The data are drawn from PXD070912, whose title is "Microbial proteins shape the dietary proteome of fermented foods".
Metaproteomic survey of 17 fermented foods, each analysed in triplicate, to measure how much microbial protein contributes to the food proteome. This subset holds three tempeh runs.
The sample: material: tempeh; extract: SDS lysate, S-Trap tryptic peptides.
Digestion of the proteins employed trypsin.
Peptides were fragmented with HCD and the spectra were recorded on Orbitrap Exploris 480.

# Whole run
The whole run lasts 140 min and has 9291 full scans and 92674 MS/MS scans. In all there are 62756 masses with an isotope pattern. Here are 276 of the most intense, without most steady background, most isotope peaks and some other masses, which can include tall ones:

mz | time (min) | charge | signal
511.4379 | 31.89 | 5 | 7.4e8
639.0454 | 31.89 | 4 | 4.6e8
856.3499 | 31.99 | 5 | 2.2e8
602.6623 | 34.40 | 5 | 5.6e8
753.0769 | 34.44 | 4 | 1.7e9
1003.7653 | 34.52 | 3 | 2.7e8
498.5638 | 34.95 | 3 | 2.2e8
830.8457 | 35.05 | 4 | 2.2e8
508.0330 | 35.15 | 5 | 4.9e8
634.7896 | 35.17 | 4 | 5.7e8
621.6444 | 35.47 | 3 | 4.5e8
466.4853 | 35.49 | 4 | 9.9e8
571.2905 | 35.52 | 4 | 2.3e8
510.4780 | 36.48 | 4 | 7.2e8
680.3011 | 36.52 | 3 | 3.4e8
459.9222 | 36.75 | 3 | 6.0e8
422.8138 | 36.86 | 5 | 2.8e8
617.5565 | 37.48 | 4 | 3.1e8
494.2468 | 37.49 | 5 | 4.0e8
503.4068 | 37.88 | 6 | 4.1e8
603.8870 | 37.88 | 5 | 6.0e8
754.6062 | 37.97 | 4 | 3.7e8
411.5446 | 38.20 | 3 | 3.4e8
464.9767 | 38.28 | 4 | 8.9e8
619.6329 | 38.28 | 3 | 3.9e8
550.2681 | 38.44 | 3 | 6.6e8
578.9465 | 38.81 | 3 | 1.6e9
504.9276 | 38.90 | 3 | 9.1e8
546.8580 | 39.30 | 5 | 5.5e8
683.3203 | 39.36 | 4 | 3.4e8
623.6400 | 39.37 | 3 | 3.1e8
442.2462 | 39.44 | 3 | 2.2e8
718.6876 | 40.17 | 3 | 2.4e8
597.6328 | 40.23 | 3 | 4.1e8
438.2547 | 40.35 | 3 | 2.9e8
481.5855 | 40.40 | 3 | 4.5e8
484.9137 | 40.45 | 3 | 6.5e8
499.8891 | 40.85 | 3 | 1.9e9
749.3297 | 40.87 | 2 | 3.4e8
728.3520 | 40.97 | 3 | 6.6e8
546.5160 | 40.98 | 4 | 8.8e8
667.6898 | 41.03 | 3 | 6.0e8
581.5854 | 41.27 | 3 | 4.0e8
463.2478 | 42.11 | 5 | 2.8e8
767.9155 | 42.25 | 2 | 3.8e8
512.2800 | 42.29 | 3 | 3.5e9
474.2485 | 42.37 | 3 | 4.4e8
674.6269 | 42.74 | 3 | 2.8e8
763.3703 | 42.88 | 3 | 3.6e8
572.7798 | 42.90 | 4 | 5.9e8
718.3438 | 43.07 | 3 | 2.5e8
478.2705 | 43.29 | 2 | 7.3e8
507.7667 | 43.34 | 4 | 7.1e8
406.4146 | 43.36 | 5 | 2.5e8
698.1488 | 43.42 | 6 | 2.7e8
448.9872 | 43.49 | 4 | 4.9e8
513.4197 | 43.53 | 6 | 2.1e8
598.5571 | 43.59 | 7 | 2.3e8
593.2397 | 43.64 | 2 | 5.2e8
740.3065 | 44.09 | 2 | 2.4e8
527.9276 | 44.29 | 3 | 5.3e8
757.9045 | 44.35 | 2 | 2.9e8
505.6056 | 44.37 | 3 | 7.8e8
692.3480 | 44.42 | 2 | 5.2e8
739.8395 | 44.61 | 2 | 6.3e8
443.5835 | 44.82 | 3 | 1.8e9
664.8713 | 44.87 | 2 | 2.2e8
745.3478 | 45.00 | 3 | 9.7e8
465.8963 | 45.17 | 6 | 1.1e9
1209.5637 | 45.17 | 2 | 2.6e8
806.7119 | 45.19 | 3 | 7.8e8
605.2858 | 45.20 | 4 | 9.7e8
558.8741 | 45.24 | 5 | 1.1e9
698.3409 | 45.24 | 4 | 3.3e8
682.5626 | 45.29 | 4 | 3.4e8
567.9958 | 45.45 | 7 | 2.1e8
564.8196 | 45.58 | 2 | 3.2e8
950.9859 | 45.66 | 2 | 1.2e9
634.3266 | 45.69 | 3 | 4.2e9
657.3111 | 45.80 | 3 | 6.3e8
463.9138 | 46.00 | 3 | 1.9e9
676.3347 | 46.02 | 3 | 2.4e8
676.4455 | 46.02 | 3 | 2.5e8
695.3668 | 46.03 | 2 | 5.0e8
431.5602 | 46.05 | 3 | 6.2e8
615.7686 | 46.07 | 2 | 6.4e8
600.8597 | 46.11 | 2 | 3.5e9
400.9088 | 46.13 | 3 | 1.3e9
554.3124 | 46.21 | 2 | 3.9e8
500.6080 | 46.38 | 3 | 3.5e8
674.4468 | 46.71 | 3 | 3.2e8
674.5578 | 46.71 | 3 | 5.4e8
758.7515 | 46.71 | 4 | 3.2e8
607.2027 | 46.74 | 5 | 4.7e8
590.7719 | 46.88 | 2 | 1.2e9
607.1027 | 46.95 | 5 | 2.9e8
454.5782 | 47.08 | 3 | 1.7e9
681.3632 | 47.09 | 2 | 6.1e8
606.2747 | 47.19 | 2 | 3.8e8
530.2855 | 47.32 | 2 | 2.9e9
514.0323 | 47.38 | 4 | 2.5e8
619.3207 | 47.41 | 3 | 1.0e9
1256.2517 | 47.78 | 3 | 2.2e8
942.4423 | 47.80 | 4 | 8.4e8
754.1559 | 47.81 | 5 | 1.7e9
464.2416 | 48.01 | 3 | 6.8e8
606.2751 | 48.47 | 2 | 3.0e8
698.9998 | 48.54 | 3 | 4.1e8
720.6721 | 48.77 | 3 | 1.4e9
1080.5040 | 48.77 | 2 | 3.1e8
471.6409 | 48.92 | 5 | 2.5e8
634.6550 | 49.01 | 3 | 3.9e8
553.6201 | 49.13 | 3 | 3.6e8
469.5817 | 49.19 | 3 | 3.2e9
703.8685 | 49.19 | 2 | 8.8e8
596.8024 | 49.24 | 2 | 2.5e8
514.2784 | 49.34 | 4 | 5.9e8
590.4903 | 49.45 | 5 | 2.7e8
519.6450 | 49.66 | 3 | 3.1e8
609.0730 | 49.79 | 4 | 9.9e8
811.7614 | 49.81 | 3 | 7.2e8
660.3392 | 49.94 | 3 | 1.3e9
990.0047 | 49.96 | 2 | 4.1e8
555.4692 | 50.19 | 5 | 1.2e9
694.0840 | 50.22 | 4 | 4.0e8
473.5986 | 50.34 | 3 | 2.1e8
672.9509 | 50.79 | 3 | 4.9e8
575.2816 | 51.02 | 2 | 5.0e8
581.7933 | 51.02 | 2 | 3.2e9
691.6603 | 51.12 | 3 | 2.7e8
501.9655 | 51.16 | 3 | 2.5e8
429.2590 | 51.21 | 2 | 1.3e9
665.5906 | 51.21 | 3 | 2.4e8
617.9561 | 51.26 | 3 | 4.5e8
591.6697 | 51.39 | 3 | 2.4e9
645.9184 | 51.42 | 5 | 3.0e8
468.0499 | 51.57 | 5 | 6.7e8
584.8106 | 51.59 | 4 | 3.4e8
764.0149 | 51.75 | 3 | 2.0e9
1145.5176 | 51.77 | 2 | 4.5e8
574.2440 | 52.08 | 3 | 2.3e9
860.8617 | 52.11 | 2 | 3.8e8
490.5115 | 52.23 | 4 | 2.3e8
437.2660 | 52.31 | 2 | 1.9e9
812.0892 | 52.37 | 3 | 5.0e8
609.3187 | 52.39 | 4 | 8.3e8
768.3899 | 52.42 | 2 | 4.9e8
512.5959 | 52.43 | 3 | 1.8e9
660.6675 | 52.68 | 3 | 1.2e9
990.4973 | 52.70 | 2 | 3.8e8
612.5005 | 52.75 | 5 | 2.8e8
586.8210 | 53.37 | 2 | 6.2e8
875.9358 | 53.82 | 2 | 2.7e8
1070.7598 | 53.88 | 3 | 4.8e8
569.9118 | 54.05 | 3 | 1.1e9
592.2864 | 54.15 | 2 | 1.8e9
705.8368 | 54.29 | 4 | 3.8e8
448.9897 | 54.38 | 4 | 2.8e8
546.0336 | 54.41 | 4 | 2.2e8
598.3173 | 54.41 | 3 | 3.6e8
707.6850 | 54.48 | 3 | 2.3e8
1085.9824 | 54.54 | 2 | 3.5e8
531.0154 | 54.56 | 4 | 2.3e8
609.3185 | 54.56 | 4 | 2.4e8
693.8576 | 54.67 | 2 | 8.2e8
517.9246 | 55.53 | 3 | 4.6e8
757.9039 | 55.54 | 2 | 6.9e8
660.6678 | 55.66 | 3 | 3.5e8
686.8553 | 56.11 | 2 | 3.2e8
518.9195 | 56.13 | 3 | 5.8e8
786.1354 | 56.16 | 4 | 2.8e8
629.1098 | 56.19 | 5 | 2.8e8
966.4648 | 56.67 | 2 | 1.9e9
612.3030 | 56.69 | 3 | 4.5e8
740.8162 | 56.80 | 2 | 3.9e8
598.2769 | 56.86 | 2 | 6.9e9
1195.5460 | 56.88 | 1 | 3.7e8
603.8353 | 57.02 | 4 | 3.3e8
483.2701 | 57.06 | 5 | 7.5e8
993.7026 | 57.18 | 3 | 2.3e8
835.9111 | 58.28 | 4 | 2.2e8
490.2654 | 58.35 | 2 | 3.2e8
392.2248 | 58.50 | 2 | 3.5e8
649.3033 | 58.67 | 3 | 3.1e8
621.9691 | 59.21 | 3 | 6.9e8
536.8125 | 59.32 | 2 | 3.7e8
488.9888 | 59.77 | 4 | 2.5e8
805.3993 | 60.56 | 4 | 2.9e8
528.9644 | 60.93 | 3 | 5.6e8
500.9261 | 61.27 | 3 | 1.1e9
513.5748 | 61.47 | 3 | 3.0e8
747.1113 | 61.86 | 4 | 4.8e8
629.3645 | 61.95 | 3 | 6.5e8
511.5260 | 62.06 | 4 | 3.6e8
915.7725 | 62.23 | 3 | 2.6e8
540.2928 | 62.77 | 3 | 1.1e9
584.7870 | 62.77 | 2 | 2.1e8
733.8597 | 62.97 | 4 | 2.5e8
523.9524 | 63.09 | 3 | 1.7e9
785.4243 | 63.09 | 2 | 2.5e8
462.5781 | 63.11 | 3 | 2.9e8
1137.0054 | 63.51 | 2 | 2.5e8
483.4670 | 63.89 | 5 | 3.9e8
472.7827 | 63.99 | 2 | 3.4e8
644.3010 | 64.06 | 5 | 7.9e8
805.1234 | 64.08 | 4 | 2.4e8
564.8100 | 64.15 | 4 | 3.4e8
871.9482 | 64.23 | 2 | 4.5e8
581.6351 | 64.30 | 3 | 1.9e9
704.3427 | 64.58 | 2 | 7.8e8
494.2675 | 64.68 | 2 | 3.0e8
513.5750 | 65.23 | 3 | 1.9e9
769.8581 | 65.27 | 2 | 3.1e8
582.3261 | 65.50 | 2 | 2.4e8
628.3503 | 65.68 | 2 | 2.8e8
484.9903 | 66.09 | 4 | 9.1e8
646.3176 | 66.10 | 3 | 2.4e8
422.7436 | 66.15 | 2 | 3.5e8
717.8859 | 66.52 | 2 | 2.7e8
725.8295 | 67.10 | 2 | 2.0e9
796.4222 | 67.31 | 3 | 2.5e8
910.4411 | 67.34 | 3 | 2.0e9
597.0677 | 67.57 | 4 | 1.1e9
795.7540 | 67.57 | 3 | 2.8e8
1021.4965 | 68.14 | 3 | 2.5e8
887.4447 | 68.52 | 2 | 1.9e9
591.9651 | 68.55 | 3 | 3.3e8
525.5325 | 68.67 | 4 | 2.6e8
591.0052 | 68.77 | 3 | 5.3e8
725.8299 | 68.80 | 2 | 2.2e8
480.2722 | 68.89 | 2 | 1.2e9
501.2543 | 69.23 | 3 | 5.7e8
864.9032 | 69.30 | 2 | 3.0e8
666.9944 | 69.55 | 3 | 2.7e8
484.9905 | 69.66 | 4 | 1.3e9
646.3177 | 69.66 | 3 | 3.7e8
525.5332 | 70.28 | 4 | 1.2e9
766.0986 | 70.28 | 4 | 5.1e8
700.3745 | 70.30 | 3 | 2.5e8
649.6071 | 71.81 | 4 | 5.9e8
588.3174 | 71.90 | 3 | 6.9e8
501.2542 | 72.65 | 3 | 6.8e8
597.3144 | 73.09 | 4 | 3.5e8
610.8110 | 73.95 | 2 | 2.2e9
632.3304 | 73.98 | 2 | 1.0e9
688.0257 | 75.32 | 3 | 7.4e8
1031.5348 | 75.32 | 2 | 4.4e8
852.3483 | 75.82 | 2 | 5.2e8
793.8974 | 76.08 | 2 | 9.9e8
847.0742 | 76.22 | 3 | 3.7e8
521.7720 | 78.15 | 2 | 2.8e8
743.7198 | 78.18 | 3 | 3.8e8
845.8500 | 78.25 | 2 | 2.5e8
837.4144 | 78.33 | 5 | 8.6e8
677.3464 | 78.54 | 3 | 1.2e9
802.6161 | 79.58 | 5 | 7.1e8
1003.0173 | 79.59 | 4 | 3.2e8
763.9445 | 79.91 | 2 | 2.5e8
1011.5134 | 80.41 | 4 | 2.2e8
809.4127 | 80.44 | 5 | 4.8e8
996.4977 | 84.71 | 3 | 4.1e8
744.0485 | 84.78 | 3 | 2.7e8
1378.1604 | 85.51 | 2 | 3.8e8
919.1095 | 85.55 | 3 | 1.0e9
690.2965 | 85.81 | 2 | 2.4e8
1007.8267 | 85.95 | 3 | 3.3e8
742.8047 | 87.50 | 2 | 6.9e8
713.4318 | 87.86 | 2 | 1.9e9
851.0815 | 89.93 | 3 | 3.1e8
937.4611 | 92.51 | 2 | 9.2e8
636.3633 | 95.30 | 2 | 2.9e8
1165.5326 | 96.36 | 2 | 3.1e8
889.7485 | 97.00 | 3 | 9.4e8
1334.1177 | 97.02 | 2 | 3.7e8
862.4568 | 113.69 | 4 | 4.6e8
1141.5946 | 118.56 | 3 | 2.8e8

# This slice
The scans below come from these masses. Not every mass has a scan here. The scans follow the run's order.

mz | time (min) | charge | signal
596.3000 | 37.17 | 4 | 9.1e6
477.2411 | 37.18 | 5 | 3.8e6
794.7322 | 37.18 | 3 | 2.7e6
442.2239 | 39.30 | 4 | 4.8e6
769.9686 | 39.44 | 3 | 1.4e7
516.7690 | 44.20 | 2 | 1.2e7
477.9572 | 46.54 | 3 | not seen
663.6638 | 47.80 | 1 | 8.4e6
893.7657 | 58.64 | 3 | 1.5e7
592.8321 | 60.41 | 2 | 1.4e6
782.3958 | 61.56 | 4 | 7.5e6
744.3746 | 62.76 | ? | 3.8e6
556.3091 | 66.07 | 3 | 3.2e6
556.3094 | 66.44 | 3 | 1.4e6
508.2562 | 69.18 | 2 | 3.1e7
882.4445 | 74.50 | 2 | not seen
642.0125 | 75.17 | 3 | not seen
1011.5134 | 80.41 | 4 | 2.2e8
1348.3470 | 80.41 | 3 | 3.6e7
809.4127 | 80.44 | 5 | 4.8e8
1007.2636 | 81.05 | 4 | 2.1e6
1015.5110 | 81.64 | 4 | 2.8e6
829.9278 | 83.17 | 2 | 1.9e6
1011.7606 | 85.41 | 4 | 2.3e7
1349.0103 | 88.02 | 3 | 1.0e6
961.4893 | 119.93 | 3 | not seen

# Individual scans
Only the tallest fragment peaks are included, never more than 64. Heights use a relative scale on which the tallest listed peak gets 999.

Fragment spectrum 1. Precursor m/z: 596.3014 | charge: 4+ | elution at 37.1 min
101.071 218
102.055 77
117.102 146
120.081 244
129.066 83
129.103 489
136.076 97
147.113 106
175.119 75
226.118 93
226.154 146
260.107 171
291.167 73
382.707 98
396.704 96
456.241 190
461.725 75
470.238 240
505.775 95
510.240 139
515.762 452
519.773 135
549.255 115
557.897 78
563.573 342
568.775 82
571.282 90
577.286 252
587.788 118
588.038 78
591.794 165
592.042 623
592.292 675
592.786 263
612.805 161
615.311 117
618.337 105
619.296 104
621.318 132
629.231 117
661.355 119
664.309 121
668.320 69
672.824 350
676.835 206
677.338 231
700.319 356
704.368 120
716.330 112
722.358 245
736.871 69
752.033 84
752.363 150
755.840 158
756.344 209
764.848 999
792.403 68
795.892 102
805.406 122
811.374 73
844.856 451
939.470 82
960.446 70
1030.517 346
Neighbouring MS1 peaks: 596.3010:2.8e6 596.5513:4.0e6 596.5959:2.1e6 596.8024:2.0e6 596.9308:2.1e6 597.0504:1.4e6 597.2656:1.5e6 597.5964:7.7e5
Fragment assignments:
147.113: y1 +K
291.167: y3 +GS
549.255: y5 +EE
805.406: y7 +QK
1030.517: y9 +PQ
515.762: y9++
615.311: y11++ +AQ
672.824: y12++ +D
722.358: y13++ +V
795.892: y14++ +F
752.033: y19+++
792.403: b6
396.704: b6++
939.470: b7 +F
470.238: b7++
519.773: b8++ +V
577.286: b9++ +D
612.805: b10++ +A
676.835: b11++ +Q
129.103: y1-H2O
571.282: y10-NH3++
664.309: y12-NH3++
120.081: b2-H2O++
461.725: b7-NH3++
568.775: b9-NH3++
668.320: b11-NH3++
591.794: precursor-H2O++++
592.042: precursor-NH3++++
226.118: int(QP)
101.071: imm(Q)
102.055: imm(E)
136.076: imm(Y)
592.292: precursor-NH3++++ 13C
677.338: b11++ 13C
752.363: y19+++ 13C
Putative peptide: KQRESYFVDAQPQQKEEGSK, probability 0.99

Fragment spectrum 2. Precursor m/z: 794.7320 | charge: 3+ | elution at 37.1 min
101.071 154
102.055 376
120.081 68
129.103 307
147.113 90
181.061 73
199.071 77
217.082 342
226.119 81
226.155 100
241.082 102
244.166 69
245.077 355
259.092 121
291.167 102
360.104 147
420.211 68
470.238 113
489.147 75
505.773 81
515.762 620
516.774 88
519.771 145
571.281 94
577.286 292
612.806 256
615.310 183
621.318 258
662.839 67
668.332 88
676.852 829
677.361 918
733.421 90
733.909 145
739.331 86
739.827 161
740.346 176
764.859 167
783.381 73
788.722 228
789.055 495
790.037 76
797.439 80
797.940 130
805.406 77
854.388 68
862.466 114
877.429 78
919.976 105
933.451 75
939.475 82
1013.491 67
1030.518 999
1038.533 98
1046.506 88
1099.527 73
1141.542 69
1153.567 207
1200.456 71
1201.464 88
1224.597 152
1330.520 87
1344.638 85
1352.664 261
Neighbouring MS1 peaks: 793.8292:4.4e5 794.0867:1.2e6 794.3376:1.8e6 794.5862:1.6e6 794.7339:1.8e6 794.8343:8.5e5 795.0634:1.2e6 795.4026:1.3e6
Same neutral mass as scan 1, at another charge and at about the same time. The peaks in common include scan 1's b9++, b10++, y1, y3, y7, y9, y9++ and y11++.
Fragment assignments:
147.113: y1 +K
291.167: y3 +GS
420.211: y4 +E
805.406: y7 +QKE
1030.518: y9 +PQ
515.762: y9++
615.310: y11++ +AQ
1344.638: y12 +D
877.429: y15++ +YFV
939.475: b7
470.238: b7++
1038.533: b8 +V
519.771: b8++
1153.567: b9 +D
577.286: b9++
1224.597: b10 +A
612.806: b10++
1352.664: b11 +Q
1046.506: b17++
129.103: y1-H2O
1013.491: y9-NH3
1141.542: y10-NH3
571.281: y10-NH3++
120.081: b2-H2O++
788.722: precursor-H2O+++
789.055: precursor-NH3+++
199.071: int(ES-H2O)
217.082: int(ES)
226.119: int(QP)
241.082: int(EE-H2O)
259.092: int(EE)
101.071: imm(Q)
102.055: imm(E)
Putative peptide: KQRESYFVDAQPQQKEEGSK, probability 0.99

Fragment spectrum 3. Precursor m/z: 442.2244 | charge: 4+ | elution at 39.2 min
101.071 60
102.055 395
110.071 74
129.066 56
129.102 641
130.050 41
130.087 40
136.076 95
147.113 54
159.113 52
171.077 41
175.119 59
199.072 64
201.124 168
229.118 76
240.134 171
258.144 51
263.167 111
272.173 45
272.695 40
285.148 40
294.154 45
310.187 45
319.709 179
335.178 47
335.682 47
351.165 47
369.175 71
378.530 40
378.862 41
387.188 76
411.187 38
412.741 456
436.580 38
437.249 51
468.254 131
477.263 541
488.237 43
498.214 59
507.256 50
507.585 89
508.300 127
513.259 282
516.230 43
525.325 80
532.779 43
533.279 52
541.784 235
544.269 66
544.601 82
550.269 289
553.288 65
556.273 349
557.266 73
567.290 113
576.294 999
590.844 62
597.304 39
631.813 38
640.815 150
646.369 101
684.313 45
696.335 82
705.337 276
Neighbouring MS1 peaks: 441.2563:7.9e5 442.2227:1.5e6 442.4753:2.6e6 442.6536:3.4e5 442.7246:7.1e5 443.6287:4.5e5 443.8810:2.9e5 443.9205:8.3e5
Fragment assignments:
147.113: y1 +K
576.294: y9++
640.815: y10++ +E
705.337: y11++ +E
258.144: b2 +EK
631.813: b10++
696.335: b11++ +E
129.102: y1-H2O
130.087: y1-NH3
567.290: y9-H2O++
240.134: b2-H2O
468.254: b4-H2O
102.055: a1
369.175: int(KEE-H2O)
387.188: int(KEE)
Putative peptide: EKVEEVIC(cam)M(ox)KEEVK, probability 0.99

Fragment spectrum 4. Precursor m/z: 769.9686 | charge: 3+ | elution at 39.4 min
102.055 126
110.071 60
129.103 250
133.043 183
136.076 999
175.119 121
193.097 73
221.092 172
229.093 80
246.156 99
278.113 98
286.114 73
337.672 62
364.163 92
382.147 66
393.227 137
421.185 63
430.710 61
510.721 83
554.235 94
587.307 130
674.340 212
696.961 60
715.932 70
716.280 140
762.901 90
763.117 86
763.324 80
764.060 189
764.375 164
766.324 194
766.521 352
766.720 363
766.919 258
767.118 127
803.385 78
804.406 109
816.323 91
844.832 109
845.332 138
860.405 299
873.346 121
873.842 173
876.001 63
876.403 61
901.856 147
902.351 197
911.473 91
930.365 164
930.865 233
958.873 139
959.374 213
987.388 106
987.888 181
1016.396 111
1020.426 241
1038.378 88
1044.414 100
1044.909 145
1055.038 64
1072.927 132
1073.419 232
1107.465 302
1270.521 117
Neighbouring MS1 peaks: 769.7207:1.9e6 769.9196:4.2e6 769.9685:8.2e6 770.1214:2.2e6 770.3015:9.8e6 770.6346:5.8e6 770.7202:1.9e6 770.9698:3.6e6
Fragment assignments: no assignments
Putative peptide: unassigned

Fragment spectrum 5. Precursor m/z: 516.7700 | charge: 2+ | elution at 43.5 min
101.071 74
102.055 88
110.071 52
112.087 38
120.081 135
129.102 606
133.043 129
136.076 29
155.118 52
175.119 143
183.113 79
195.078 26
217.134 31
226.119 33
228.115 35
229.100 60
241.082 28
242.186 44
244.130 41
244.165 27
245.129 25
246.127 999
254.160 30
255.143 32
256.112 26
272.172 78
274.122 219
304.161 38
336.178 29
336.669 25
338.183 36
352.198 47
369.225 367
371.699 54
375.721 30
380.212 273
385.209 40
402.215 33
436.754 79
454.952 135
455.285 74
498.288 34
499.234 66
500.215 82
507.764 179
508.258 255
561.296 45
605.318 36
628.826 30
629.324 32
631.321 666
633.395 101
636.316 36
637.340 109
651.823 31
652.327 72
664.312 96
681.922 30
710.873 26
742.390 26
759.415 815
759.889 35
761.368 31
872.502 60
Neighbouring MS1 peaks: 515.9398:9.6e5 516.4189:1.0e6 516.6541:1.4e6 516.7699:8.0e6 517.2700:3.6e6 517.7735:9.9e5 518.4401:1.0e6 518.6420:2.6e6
Fragment assignments:
175.119: y1 +R
272.172: y2 +P
369.225: y3 +P
631.321: y5 +DF
759.415: y6 +K
380.212: y6++
872.502: y7 +L
436.754: y7++
274.122: b2 +C(cam)L
402.215: b3 +K
664.312: b5 +DF
761.368: b6 +P
254.160: y2-H2O
255.143: y2-NH3
352.198: y3-NH3
742.390: y6-NH3
371.699: y6-NH3++
256.112: b2-H2O
499.234: b4-H2O
500.215: b4-NH3
133.043: a1
246.127: a2
636.316: a5
507.764: precursor-H2O++
508.258: precursor-NH3++
217.134: int(FP-CO)
242.186: int(LK)
244.130: int(KD)
245.129: int(FP)
112.087: imm(R-NH3)
120.081: imm(F)
Putative peptide: C(cam)LKDFPPR, probability 0.99

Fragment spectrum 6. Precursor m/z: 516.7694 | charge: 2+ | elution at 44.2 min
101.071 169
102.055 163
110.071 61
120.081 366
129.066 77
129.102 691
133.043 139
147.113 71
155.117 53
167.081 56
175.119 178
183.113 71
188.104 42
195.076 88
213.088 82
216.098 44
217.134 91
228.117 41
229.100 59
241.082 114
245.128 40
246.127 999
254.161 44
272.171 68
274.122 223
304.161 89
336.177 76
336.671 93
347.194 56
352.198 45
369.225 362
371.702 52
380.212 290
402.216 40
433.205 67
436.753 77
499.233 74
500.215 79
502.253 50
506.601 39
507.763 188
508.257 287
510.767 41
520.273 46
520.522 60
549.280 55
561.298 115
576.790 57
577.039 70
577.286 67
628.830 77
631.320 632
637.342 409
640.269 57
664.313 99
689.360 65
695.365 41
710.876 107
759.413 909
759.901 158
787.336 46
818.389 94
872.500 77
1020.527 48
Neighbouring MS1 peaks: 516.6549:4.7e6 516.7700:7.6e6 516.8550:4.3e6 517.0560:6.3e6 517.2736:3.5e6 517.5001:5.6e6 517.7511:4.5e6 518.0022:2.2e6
Same precursor as scan 5. Shared peaks include scan 5's y1, y2, y3, y5, y6, y6++, y7 and y7++.
Fragment assignments:
175.119: y1 +R
272.171: y2 +P
369.225: y3 +P
631.320: y5 +DF
759.413: y6 +K
380.212: y6++
872.500: y7 +L
436.753: y7++
274.122: b2 +C(cam)L
402.216: b3 +K
664.313: b5 +DF
254.161: y2-H2O
352.198: y3-NH3
371.702: y6-NH3++
499.233: b4-H2O
500.215: b4-NH3
133.043: a1
246.127: a2
507.763: precursor-H2O++
508.257: precursor-NH3++
217.134: int(FP-CO)
245.128: int(FP)
120.081: imm(F)
Putative peptide: C(cam)LKDFPPR, probability 0.99

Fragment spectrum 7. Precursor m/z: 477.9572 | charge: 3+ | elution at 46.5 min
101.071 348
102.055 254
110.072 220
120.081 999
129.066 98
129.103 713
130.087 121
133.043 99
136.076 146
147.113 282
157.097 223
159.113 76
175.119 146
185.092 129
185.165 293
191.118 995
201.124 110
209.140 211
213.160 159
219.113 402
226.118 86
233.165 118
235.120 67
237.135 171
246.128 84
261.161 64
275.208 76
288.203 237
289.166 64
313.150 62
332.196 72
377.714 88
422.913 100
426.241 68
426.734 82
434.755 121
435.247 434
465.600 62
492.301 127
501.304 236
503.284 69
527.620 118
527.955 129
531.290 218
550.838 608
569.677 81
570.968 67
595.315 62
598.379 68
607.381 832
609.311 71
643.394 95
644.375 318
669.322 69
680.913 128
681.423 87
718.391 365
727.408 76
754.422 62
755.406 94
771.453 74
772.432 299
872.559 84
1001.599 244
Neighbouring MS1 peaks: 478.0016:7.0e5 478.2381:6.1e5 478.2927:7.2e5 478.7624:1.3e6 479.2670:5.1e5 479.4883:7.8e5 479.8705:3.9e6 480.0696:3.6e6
Fragment assignments:
147.113: y1 +K
275.208: y2 +K
872.559: y7
1001.599: y8 +E
501.304: y8++
550.838: y9++ +V
607.381: y10++ +L
680.913: y11++ +F
219.113: b2 +AF
332.196: b3 +L
129.103: y1-H2O
130.087: y1-NH3
492.301: y8-H2O++
598.379: y10-H2O++
191.118: a2
185.165: int(LV-CO)
213.160: int(LV)
233.165: int(FL-CO)
261.161: int(FL)
101.071: imm(Q)
102.055: imm(E)
120.081: imm(F)
Putative peptide: AFLVEEQKIVKK, probability 0.99

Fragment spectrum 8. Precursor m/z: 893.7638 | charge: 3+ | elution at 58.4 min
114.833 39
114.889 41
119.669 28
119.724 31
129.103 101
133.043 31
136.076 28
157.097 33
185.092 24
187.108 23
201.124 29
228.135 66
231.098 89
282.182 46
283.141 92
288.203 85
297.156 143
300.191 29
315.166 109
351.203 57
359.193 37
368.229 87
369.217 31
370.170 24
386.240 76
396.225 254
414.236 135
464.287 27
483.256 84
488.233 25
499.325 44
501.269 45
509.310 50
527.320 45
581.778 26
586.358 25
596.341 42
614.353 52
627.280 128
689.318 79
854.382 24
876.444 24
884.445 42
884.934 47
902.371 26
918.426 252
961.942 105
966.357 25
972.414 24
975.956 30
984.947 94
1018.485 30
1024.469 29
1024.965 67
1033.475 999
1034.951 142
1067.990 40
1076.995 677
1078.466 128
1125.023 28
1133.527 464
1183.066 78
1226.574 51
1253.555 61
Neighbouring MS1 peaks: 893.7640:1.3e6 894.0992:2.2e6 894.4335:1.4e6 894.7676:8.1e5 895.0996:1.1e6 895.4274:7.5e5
Fragment assignments:
231.098: y2 +PD
359.193: y3 +K
488.233: y4 +E
972.414: y8
984.947: y16++
1033.475: y17++ +P
1076.995: y18++ +S
1133.527: y19++ +I
1183.066: y20++ +V
1226.574: y21++ +S
228.135: b3 +GGL
315.166: b4 +S
414.236: b5 +V
527.320: b6 +I
614.353: b7 +S
1024.469: y17-H2O++
1024.965: y17-NH3++
1067.990: y18-H2O++
1125.023: y19-NH3++
297.156: b4-H2O
396.225: b5-H2O
509.310: b6-H2O
596.341: b7-H2O
386.240: a5
499.325: a6
586.358: a7
157.097: int(SP-CO)
185.092: int(SP)
187.108: int(SV)
201.124: int(LS)
282.182: int(LSV-H2O)
300.191: int(LSV)
Putative peptide: GGLSVISPPTEEQQQRPEEEEKPD, probability 0.90

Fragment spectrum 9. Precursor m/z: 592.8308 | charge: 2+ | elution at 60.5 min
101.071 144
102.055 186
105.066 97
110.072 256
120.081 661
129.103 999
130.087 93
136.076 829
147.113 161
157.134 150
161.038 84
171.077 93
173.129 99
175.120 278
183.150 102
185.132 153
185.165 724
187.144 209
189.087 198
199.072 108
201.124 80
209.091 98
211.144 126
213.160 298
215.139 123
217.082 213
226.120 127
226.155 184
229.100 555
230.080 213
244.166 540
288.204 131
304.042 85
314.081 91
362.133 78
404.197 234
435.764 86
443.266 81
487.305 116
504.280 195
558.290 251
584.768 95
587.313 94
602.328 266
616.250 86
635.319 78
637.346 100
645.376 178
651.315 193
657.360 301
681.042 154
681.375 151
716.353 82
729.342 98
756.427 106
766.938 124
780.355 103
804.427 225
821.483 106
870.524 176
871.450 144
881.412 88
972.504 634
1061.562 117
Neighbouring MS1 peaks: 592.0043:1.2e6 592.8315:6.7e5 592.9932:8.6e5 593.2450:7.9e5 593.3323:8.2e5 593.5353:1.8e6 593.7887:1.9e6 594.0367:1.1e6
Fragment assignments:
147.113: y1 +K
244.166: y2 +P
756.427: y7
871.450: y8 +D
972.504: y9 +T
213.160: b2 +LV
729.342: b7
129.103: y1-H2O
130.087: y1-NH3
226.155: y2-H2O
185.165: a2
Putative peptide: LVTDADNVIPK, probability 0.99

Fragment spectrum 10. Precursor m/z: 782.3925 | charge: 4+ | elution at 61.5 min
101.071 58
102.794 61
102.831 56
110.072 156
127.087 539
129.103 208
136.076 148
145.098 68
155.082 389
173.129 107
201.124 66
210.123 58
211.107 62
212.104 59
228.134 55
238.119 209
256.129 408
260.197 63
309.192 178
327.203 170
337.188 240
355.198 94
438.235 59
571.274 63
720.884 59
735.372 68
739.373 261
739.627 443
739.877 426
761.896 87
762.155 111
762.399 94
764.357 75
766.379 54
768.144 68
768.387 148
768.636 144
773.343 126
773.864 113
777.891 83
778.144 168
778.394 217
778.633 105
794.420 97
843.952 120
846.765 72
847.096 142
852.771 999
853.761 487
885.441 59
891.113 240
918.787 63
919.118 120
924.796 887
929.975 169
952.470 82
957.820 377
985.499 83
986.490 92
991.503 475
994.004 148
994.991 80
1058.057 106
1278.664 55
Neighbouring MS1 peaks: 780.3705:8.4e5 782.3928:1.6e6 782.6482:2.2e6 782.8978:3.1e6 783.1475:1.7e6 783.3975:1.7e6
Fragment assignments:
260.197: y2 +LK
720.884: y12++
794.420: y13++ +F
843.952: y14++ +V
929.975: y16++ +GD
994.004: y17++ +Q
1058.057: y18++ +K
1278.664: y22++
852.771: y22+++
891.113: y23+++ +D
924.796: y24+++ +T
957.820: y25+++ +V
991.503: y26+++ +T
768.144: y27++++ +P
155.082: b2 +GP
256.129: b3 +T
355.198: b4 +V
571.274: b6 +TD
129.103: y1-H2O
985.499: y17-NH3++
238.119: b3-H2O
337.188: b4-H2O
438.235: b5-H2O
764.357: b8-H2O
127.087: a2
228.134: a3
327.203: a4
777.891: precursor-H2O++++
778.144: precursor-NH3++++
173.129: int(TV-CO)
201.124: int(TV)
212.104: int(PN)
101.071: imm(Q)
110.072: imm(H)
136.076: imm(Y)
778.394: precursor-NH3++++ 13C
Putative peptide: GPTVTDPNTEKQGDVFYVPRDENLGHLK, probability 0.40 / none of these, probability 0.60

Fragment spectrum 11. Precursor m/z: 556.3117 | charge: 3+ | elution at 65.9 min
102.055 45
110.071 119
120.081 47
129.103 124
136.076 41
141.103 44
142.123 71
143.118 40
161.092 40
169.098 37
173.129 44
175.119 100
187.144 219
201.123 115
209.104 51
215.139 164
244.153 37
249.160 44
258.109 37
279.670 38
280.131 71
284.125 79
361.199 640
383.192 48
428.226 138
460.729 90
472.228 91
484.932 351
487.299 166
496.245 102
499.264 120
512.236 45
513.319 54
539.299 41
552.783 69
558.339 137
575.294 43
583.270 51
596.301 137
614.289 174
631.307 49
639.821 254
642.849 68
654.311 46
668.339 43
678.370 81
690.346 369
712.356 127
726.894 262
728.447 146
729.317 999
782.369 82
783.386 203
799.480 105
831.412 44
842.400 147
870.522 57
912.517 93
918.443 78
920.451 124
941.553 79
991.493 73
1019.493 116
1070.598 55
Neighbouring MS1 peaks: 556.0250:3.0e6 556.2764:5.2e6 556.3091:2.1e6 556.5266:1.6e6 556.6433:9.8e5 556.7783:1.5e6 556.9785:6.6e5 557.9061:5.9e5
Fragment assignments:
175.119: y1 +R
487.299: y4 +PSK
244.153: y4++
558.339: y5 +A
279.670: y5++
728.447: y7 +GI
799.480: y8 +A
870.522: y9 +A
941.553: y10 +A
1070.598: y11 +E
642.849: y13++ +DV
678.370: y14++ +A
726.894: y15++ +P
484.932: y15+++
215.139: b2 +IT
187.144: a2
284.125: int(PAD)
383.192: int(PADV)
512.236: int(PADVE)
583.270: int(PADVEA)
102.055: imm(E)
Putative peptide: ITPADVEAAAGIAPSKR, probability 0.99
Probably mixed in: RVGDADDITSSLAHAHVDWR (4+, m/z 556.02): y2 361.199, b4 428.226, b5 499.264, y4 575.294, b6 614.289, y5 712.356, b7 729.317, y6 783.386, b8 842.400, y7 920.451, y8 991.493

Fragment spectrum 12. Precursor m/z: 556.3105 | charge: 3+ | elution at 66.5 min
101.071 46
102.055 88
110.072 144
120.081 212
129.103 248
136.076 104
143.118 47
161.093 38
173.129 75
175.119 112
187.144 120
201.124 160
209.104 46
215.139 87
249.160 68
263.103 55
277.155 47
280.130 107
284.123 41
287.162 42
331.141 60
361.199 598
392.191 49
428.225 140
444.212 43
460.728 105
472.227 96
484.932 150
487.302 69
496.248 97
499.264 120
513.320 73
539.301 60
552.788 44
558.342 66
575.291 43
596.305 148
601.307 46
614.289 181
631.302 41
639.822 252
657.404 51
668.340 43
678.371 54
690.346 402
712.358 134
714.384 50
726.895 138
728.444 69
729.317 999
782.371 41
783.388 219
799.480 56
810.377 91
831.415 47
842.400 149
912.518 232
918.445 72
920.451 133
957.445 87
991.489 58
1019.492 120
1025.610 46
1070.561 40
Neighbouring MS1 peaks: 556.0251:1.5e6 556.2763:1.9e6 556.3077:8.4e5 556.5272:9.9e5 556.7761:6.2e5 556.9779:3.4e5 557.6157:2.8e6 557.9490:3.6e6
The same precursor as scan 11. Recurring here: that scan's y1, y4, y5, y7, y8, y14++, y15++ and y15+++.
Fragment assignments:
175.119: y1 +R
487.302: y4 +PSK
558.342: y5 +A
728.444: y7 +GI
799.480: y8 +A
678.371: y14++
726.895: y15++ +P
484.932: y15+++
215.139: b2 +IT
187.144: a2
102.055: imm(E)
Putative peptide: ITPADVEAAAGIAPSKR, probability 0.90
Probably mixed in: RVGDADDITSSLAHAHVDWR (4+, m/z 556.02): y2 361.199, b4 428.225, b5 499.264, b6 614.289, y5 712.358, b7 729.317, y6 783.388, b8 842.400, y7 920.451, y8 991.489

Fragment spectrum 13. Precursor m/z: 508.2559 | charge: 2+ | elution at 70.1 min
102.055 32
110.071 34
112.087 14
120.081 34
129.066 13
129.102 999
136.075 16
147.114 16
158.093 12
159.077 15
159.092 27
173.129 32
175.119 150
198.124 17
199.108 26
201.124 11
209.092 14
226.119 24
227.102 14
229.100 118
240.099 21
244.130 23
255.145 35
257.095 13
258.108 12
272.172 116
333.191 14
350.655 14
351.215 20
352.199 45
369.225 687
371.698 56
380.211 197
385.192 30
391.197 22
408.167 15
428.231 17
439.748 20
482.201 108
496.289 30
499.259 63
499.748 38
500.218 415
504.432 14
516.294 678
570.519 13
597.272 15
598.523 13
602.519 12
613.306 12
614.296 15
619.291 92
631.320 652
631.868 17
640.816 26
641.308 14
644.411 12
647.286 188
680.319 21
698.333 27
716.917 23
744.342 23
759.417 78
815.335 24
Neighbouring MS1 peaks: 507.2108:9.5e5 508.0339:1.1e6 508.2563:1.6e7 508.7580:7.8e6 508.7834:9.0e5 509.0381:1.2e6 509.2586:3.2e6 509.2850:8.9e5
Against scan 6, the neutral mass is about 17.03 Da lighter. The peaks in common include that scan's y1, y2, y3, y5, y6 and y6++. Shifted by that mass: scan 6's b2 to 257.095, b3 to 385.192, b5 to 647.286.
Fragment assignments:
175.119: y1 +R
272.172: y2 +P
369.225: y3 +P
516.294: y4 +F
631.320: y5 +D
759.417: y6 +K
380.211: y6++
257.095: b2 +C(pyrocam)L
385.192: b3 +K
500.218: b4 +D
647.286: b5 +F
744.342: b6 +P
158.093: y1-NH3
255.145: y2-NH3
351.215: y3-H2O
352.199: y3-NH3
613.306: y5-H2O
614.296: y5-NH3
371.698: y6-NH3++
229.100: a2
619.291: a5
244.130: int(KD)
391.197: int(KDF)
112.087: imm(R-NH3)
120.081: imm(F)
Putative peptide: C(pyrocam)LKDFPPR, probability 0.75 / none of these, probability 0.25

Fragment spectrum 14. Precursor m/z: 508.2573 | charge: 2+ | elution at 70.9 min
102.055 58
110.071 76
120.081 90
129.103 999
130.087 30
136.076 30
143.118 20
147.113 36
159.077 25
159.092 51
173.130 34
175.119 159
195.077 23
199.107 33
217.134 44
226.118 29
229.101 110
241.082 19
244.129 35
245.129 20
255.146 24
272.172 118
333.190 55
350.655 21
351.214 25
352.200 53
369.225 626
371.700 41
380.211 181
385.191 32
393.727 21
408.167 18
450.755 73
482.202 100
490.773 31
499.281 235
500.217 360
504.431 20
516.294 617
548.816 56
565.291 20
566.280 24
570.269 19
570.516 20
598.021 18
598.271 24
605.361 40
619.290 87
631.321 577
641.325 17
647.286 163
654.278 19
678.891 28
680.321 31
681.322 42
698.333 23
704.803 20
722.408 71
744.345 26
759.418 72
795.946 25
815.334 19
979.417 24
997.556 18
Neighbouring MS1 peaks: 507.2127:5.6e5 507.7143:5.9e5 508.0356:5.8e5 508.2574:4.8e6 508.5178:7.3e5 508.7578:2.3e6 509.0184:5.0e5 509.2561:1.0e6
Against scan 6, the neutral mass is about 17.02 Da lighter. The peaks in common include that scan's y1, y2, y3, y5, y6 and y6++. Moved by the same mass: that scan's b3 to 385.191, b5 to 647.286.
Fragment assignments:
175.119: y1 +R
272.172: y2 +P
369.225: y3 +P
516.294: y4 +F
631.321: y5 +D
759.418: y6 +K
380.211: y6++
385.191: b3 +C(pyrocam)LK
500.217: b4 +D
647.286: b5 +F
744.345: b6 +P
255.146: y2-NH3
351.214: y3-H2O
352.200: y3-NH3
371.700: y6-NH3++
229.101: a2
619.290: a5
217.134: int(FP-CO)
244.129: int(KD)
245.129: int(FP)
120.081: imm(F)
Putative peptide: C(pyrocam)LKDFPPR, probability 0.75 / none of these, probability 0.25

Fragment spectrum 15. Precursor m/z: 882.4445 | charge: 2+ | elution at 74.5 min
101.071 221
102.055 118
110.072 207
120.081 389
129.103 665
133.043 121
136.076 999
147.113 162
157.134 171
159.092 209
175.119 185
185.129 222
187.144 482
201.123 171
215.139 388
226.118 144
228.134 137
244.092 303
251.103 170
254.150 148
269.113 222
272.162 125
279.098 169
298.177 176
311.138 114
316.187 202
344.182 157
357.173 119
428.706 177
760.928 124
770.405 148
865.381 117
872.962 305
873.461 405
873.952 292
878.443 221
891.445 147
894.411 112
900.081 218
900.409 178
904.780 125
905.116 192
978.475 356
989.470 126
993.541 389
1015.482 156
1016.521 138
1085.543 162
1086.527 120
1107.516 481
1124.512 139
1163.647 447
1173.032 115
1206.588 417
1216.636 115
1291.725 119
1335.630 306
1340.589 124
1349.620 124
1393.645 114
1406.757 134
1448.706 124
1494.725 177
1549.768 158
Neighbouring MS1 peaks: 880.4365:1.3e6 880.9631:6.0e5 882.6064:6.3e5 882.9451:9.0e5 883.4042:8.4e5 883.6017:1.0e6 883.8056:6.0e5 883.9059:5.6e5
Fragment assignments: no assignments
Putative peptide: no peptide assigned

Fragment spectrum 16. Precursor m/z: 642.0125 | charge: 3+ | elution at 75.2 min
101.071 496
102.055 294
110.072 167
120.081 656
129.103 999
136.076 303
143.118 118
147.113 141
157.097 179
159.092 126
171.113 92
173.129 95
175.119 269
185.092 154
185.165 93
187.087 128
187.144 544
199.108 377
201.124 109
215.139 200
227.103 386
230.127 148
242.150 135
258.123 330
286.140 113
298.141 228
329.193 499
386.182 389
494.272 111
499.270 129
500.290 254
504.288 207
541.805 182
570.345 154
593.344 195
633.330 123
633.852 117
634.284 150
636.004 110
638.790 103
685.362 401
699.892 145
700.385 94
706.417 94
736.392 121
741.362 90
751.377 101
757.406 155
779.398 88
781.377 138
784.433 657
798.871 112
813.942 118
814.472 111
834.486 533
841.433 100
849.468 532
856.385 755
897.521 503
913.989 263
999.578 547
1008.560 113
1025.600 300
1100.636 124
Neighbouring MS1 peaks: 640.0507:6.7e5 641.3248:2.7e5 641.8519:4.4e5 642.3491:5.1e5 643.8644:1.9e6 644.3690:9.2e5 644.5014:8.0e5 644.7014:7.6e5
Fragment assignments:
175.119: y1 +R
494.272: y4 +AFT
593.344: y5 +V
834.486: y8 +GAI
699.892: y13++
757.406: y14++ +D
813.942: y15++ +L
849.468: y16++ +A
913.989: y17++ +E
227.103: b2 +PE
298.141: b3 +A
199.108: a2
636.004: precursor-H2O+++
242.150: int(GAI)
102.055: imm(E)
120.081: imm(F)
136.076: imm(Y)
Putative peptide: PEALDYTATKGAIVAFTR, probability 0.99

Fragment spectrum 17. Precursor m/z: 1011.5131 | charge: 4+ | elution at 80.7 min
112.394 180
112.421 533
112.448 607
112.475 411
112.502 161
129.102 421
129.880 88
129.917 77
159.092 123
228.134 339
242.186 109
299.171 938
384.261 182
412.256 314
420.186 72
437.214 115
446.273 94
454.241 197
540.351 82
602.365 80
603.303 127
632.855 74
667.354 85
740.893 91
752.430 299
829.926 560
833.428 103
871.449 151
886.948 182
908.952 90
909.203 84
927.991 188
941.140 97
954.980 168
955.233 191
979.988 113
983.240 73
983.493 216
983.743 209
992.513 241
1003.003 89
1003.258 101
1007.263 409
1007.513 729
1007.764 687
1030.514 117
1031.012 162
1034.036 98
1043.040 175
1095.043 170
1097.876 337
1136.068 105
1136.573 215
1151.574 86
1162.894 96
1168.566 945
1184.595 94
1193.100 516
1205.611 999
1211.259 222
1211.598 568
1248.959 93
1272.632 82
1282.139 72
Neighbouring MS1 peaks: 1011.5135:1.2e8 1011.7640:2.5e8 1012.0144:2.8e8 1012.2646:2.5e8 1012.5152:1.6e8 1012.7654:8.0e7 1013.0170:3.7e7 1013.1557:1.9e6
Fragment assignments:
446.273: y4
602.365: y6 +GV
833.428: y8 +C(cam)A
1205.611: y11 +PFQ
603.303: y11++
667.354: y12++ +K
829.926: y15++ +PNN
886.948: y16++ +N
979.988: y17++ +W
1030.514: y18++ +T
1095.043: y19++ +E
1151.574: y20++ +I
1282.139: y23++ +GGF
1097.876: y29+++
1168.566: y31+++ +PD
1211.259: y32+++ +K
1248.959: y33+++ +L
1272.632: y34+++ +A
983.240: y35++++ +N
228.134: b2 +LN
299.171: b3 +A
412.256: b4 +L
540.351: b5 +K
752.430: b7 +PD
632.855: b11++
740.893: b13++ +SE
871.449: b16++ +GGF
927.991: b17++ +I
992.513: b18++ +E
1043.040: b19++ +T
1136.068: b20++ +W
1193.100: b21++ +N
1034.036: b19-H2O++
384.261: a4
1007.263: precursor-NH3++++
242.186: int(LK)
454.241: int(PNNK)
159.092: imm(W)
983.493: y35++++ 13C
983.743: y35++++ 13C2
1007.513: precursor-NH3++++ 13C
1007.764: precursor-NH3++++ 13C2
1031.012: y18++ 13C
1136.573: b20++ 13C
1211.598: y32+++ 13C
Putative peptide: LNALKPDNRIESEGGFIETWNPNNKPFQC(cam)AGVALSR, probability 0.99

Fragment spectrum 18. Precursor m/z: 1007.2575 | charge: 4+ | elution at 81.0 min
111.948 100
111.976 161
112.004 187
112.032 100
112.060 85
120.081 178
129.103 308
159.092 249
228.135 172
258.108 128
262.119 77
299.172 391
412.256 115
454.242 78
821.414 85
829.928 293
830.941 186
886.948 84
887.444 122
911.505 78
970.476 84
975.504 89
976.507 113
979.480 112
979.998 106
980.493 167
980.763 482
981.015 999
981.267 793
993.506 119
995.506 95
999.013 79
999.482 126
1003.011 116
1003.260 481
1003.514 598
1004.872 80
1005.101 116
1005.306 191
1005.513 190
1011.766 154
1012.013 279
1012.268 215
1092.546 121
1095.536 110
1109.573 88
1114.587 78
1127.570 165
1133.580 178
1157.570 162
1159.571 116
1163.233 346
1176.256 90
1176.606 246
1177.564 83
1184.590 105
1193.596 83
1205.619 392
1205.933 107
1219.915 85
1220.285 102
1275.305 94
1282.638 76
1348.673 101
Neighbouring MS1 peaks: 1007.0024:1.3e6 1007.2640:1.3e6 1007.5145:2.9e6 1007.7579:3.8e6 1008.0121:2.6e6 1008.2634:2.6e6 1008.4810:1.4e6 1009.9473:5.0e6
Fragment assignments:
1205.619: y11
829.928: y15++
886.948: y16++ +N
979.998: y17++ +W
228.135: b2 +LN
299.172: b3 +A
412.256: b4 +L
1127.570: b20++
1184.590: b21++ +N
821.414: y15-NH3++
1003.011: precursor-NH3++++
262.119: int(GGF)
454.242: int(PNNK)
120.081: imm(F)
159.092: imm(W)
887.444: y16++ 13C
980.493: y17++ 13C
1003.260: precursor-NH3++++ 13C
1003.514: precursor-NH3++++ 13C2
Putative peptide: LNALKPDN(-nh3)RIESEGGFIETWNPNNKPFQC(cam)AGVALSR, probability 0.30 / none of these, probability 0.70

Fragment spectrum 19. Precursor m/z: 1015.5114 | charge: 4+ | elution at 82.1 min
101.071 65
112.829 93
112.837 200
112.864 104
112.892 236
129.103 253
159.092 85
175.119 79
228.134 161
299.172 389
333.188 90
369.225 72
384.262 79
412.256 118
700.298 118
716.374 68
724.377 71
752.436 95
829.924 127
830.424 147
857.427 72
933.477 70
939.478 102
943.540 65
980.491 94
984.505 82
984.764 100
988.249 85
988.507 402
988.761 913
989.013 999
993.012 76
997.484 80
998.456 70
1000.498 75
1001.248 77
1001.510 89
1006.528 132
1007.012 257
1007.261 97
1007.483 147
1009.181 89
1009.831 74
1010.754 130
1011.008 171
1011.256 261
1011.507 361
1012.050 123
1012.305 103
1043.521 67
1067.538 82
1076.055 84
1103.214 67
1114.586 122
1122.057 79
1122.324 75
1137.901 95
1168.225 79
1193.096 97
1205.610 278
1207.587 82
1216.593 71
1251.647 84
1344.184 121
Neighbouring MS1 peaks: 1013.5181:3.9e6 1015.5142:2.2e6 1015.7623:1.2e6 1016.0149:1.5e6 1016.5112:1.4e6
Fragment assignments: no assignments
Putative peptide: unidentified

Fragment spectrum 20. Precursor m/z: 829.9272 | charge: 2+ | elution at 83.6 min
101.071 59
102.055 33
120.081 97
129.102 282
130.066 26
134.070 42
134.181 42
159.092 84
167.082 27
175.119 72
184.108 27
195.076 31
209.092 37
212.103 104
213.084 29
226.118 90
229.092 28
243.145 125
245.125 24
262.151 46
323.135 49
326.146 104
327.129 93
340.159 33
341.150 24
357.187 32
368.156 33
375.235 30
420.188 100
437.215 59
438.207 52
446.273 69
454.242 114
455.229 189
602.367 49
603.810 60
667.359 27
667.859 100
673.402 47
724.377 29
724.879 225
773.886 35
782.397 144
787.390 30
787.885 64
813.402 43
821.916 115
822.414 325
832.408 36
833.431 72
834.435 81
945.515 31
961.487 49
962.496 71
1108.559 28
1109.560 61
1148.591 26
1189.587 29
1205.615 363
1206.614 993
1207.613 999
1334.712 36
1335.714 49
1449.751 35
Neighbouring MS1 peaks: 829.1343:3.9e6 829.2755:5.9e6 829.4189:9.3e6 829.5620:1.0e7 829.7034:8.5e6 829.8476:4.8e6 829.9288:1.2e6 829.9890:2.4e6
Against scan 17, the neutral mass is about 2384.18 Da lighter. Shared peaks include that scan's y4, y6, y8, y11 and y12++.
Fragment assignments:
175.119: y1 +R
262.151: y2 +S
375.235: y3 +L
446.273: y4 +A
602.367: y6 +GV
673.402: y7 +A
833.431: y8 +C(cam)
961.487: y9 +Q
1108.559: y10 +F
1205.615: y11 +P
667.359: y12++ +K
724.377: y13++ +N
212.103: b2 +PN
326.146: b3 +N
454.242: b4 +K
245.125: y2-NH3
195.076: b2-NH3
437.215: b4-NH3
184.108: a2
357.187: int(NNK)
101.071: imm(Q)
120.081: imm(F)
Putative peptide: PNNKPFQC(cam)AGVALSR, probability 0.99

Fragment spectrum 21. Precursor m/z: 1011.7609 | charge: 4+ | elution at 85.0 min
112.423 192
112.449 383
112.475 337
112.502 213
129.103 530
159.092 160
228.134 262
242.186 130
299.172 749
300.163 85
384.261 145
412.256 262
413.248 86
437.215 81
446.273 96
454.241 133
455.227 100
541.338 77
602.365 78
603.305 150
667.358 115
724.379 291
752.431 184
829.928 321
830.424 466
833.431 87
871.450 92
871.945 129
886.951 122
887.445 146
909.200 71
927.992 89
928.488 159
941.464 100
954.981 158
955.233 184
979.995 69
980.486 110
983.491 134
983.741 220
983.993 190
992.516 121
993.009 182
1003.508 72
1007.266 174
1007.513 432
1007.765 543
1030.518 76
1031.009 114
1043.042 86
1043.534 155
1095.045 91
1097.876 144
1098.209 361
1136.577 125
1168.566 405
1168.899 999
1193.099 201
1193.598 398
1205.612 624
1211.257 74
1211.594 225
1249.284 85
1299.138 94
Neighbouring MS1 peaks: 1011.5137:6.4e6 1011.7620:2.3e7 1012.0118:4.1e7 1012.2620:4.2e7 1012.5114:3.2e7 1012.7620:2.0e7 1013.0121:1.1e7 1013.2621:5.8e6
Fragment assignments:
446.273: y4
602.365: y6 +GV
833.431: y8 +C(cam)A
1205.612: y11 +PFQ
603.305: y11++
667.358: y12++ +K
724.379: y13++ +N
829.928: y15++ +PN
886.951: y16++ +N
979.995: y17++ +W
1030.518: y18++ +T
1095.045: y19++ +E
1098.209: y29+++
1168.899: y31+++ +PD
1211.594: y32+++ +K
1249.284: y33+++ +L
954.981: y34++++ +A
983.491: y35++++ +N
228.134: b2 +LN
299.172: b3 +A
412.256: b4 +L
752.431: b7 +KPD
871.945: b16++
928.488: b17++ +I
993.009: b18++ +E
1043.534: b19++ +T
1136.577: b20++ +W
1193.598: b21++ +N
1299.138: b23++ +PN
983.993: b18-H2O++
384.261: a4
1007.266: precursor-H2O++++
1007.513: precursor-NH3++++
242.186: int(LK)
454.241: int(PNNK)
159.092: imm(W)
830.424: y15++ 13C
887.445: y16++ 13C
955.233: y34++++ 13C
983.741: y35++++ 13C
1007.765: precursor-NH3++++ 13C
Putative peptide: LNALKPDN(deam)RIESEGGFIETWNPNNKPFQC(cam)AGVALSR, probability 0.50 / LNALKPDNRIESEGGFIETWNPNNKPFQC(cam)AGVALSR with an M+1 precursor, probability 0.10 / LNALKPDNRIESEGGFIETWNPN(deam)NKPFQC(cam)AGVALSR, probability 0.10 / none of these, probability 0.30

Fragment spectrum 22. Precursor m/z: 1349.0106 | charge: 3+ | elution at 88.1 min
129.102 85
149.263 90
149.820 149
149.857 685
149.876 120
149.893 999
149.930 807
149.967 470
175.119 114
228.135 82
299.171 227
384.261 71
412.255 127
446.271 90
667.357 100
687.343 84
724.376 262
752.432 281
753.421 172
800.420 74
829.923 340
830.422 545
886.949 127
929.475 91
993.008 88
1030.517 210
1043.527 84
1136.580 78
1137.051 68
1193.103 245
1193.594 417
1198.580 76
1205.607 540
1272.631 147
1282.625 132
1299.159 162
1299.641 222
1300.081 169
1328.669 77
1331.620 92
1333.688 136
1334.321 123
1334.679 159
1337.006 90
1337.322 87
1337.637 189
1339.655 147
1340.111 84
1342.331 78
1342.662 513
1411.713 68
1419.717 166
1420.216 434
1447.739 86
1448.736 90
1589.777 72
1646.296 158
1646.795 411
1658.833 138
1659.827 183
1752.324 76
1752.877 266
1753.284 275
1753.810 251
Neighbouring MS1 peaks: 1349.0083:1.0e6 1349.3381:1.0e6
Fragment assignments:
175.119: y1 +R
446.271: y4 +ALS
1205.607: y11
1333.688: y12 +K
667.357: y12++
1447.739: y13 +N
724.376: y13++
1658.833: y15 +PN
829.923: y15++
886.949: y16++ +N
1030.517: y18++ +TW
1646.795: y29++
228.135: b2 +LN
299.171: b3 +A
412.255: b4 +L
752.432: b7 +KPD
993.008: b18++
1043.527: b19++ +T
1136.580: b20++ +W
1193.594: b21++ +N
1299.159: b23++ +PN
1420.216: b25++ +NK
1337.637: y24-H2O++
1411.713: b25-NH3++
384.261: a4
1342.662: precursor-H2O+++
830.422: y15++ 13C
1448.736: y13 13C
1659.827: y15 13C
Putative peptide: LNALKPDN(deam)RIESEGGFIETWNPNNKPFQC(cam)AGVALSR with an M+1 precursor, probability 0.80 / LNALKPDNRIESEGGFIETWNPN(deam)NKPFQC(cam)AGVALSR with an M+1 precursor, probability 0.05

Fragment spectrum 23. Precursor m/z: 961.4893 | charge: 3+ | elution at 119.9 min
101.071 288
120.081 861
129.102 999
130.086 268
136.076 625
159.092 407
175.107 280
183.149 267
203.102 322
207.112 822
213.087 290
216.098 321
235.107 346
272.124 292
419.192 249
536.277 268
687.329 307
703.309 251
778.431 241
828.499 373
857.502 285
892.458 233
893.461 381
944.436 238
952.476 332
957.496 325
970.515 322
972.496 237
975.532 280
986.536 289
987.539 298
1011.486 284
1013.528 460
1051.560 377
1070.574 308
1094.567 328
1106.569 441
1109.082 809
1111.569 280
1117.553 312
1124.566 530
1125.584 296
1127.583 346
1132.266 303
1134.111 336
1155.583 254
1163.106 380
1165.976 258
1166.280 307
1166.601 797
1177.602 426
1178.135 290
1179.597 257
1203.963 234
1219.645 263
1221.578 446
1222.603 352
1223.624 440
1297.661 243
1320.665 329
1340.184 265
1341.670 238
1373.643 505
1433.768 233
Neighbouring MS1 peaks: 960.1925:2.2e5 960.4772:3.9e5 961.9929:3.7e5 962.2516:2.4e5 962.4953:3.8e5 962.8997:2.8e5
Fragment assignments:
778.431: y6
893.461: y7 +D
1106.569: y9 +NV
1221.578: y10 +D
1320.665: y11 +V
1433.768: y12 +L
1109.082: y19++
1166.601: y20++ +D
1340.184: y23++ +SFL
203.102: b2 +TT
129.102: y1-H2O
130.086: y1-NH3
1051.560: y18-H2O++
272.124: b3-H2O
419.192: b4-H2O
1117.553: b20-NH3++
175.107: a2
120.081: imm(F)
159.092: imm(W)
Putative peptide: TTSFLDPDGWKTVLVDNVDFLEELK with an M+1 precursor, probability 0.90

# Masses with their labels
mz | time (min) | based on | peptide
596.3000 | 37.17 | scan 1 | KQRESYFVDAQPQQKEEGSK
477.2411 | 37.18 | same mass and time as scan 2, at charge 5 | KQRESYFVDAQPQQKEEGSK
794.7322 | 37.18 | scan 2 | KQRESYFVDAQPQQKEEGSK
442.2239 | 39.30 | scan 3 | EKVEEVIC(cam)M(ox)KEEVK
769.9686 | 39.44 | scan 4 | no label
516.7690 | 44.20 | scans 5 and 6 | C(cam)LKDFPPR
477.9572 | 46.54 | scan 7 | AFLVEEQKIVKK
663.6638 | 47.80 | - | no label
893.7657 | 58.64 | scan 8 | GGLSVISPPTEEQQQRPEEEEKPD
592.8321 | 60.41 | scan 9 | LVTDADNVIPK
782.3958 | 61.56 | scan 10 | GPTVTDPNTEKQGDVFYVPRDENLGHLK (only a guess)
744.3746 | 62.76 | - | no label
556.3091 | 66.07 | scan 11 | ITPADVEAAAGIAPSKR
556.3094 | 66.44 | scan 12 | ITPADVEAAAGIAPSKR
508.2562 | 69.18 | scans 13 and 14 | C(pyrocam)LKDFPPR (uncertain)
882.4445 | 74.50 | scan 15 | no label
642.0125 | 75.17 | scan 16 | PEALDYTATKGAIVAFTR
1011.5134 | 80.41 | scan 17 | LNALKPDNRIESEGGFIETWNPNNKPFQC(cam)AGVALSR
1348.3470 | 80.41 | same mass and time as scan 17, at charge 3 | LNALKPDNRIESEGGFIETWNPNNKPFQC(cam)AGVALSR
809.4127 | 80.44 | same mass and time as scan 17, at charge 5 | LNALKPDNRIESEGGFIETWNPNNKPFQC(cam)AGVALSR
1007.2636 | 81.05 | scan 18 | LNALKPDN(-nh3)RIESEGGFIETWNPNNKPFQC(cam)AGVALSR (only a guess)
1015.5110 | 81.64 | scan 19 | no label
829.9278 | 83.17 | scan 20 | PNNKPFQC(cam)AGVALSR
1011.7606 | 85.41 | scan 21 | LNALKPDN(deam)RIESEGGFIETWNPNNKPFQC(cam)AGVALSR (only a guess)
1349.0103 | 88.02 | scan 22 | LNALKPDN(deam)RIESEGGFIETWNPNNKPFQC(cam)AGVALSR with an M+1 precursor (uncertain)
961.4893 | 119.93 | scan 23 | TTSFLDPDGWKTVLVDNVDFLEELK with an M+1 precursor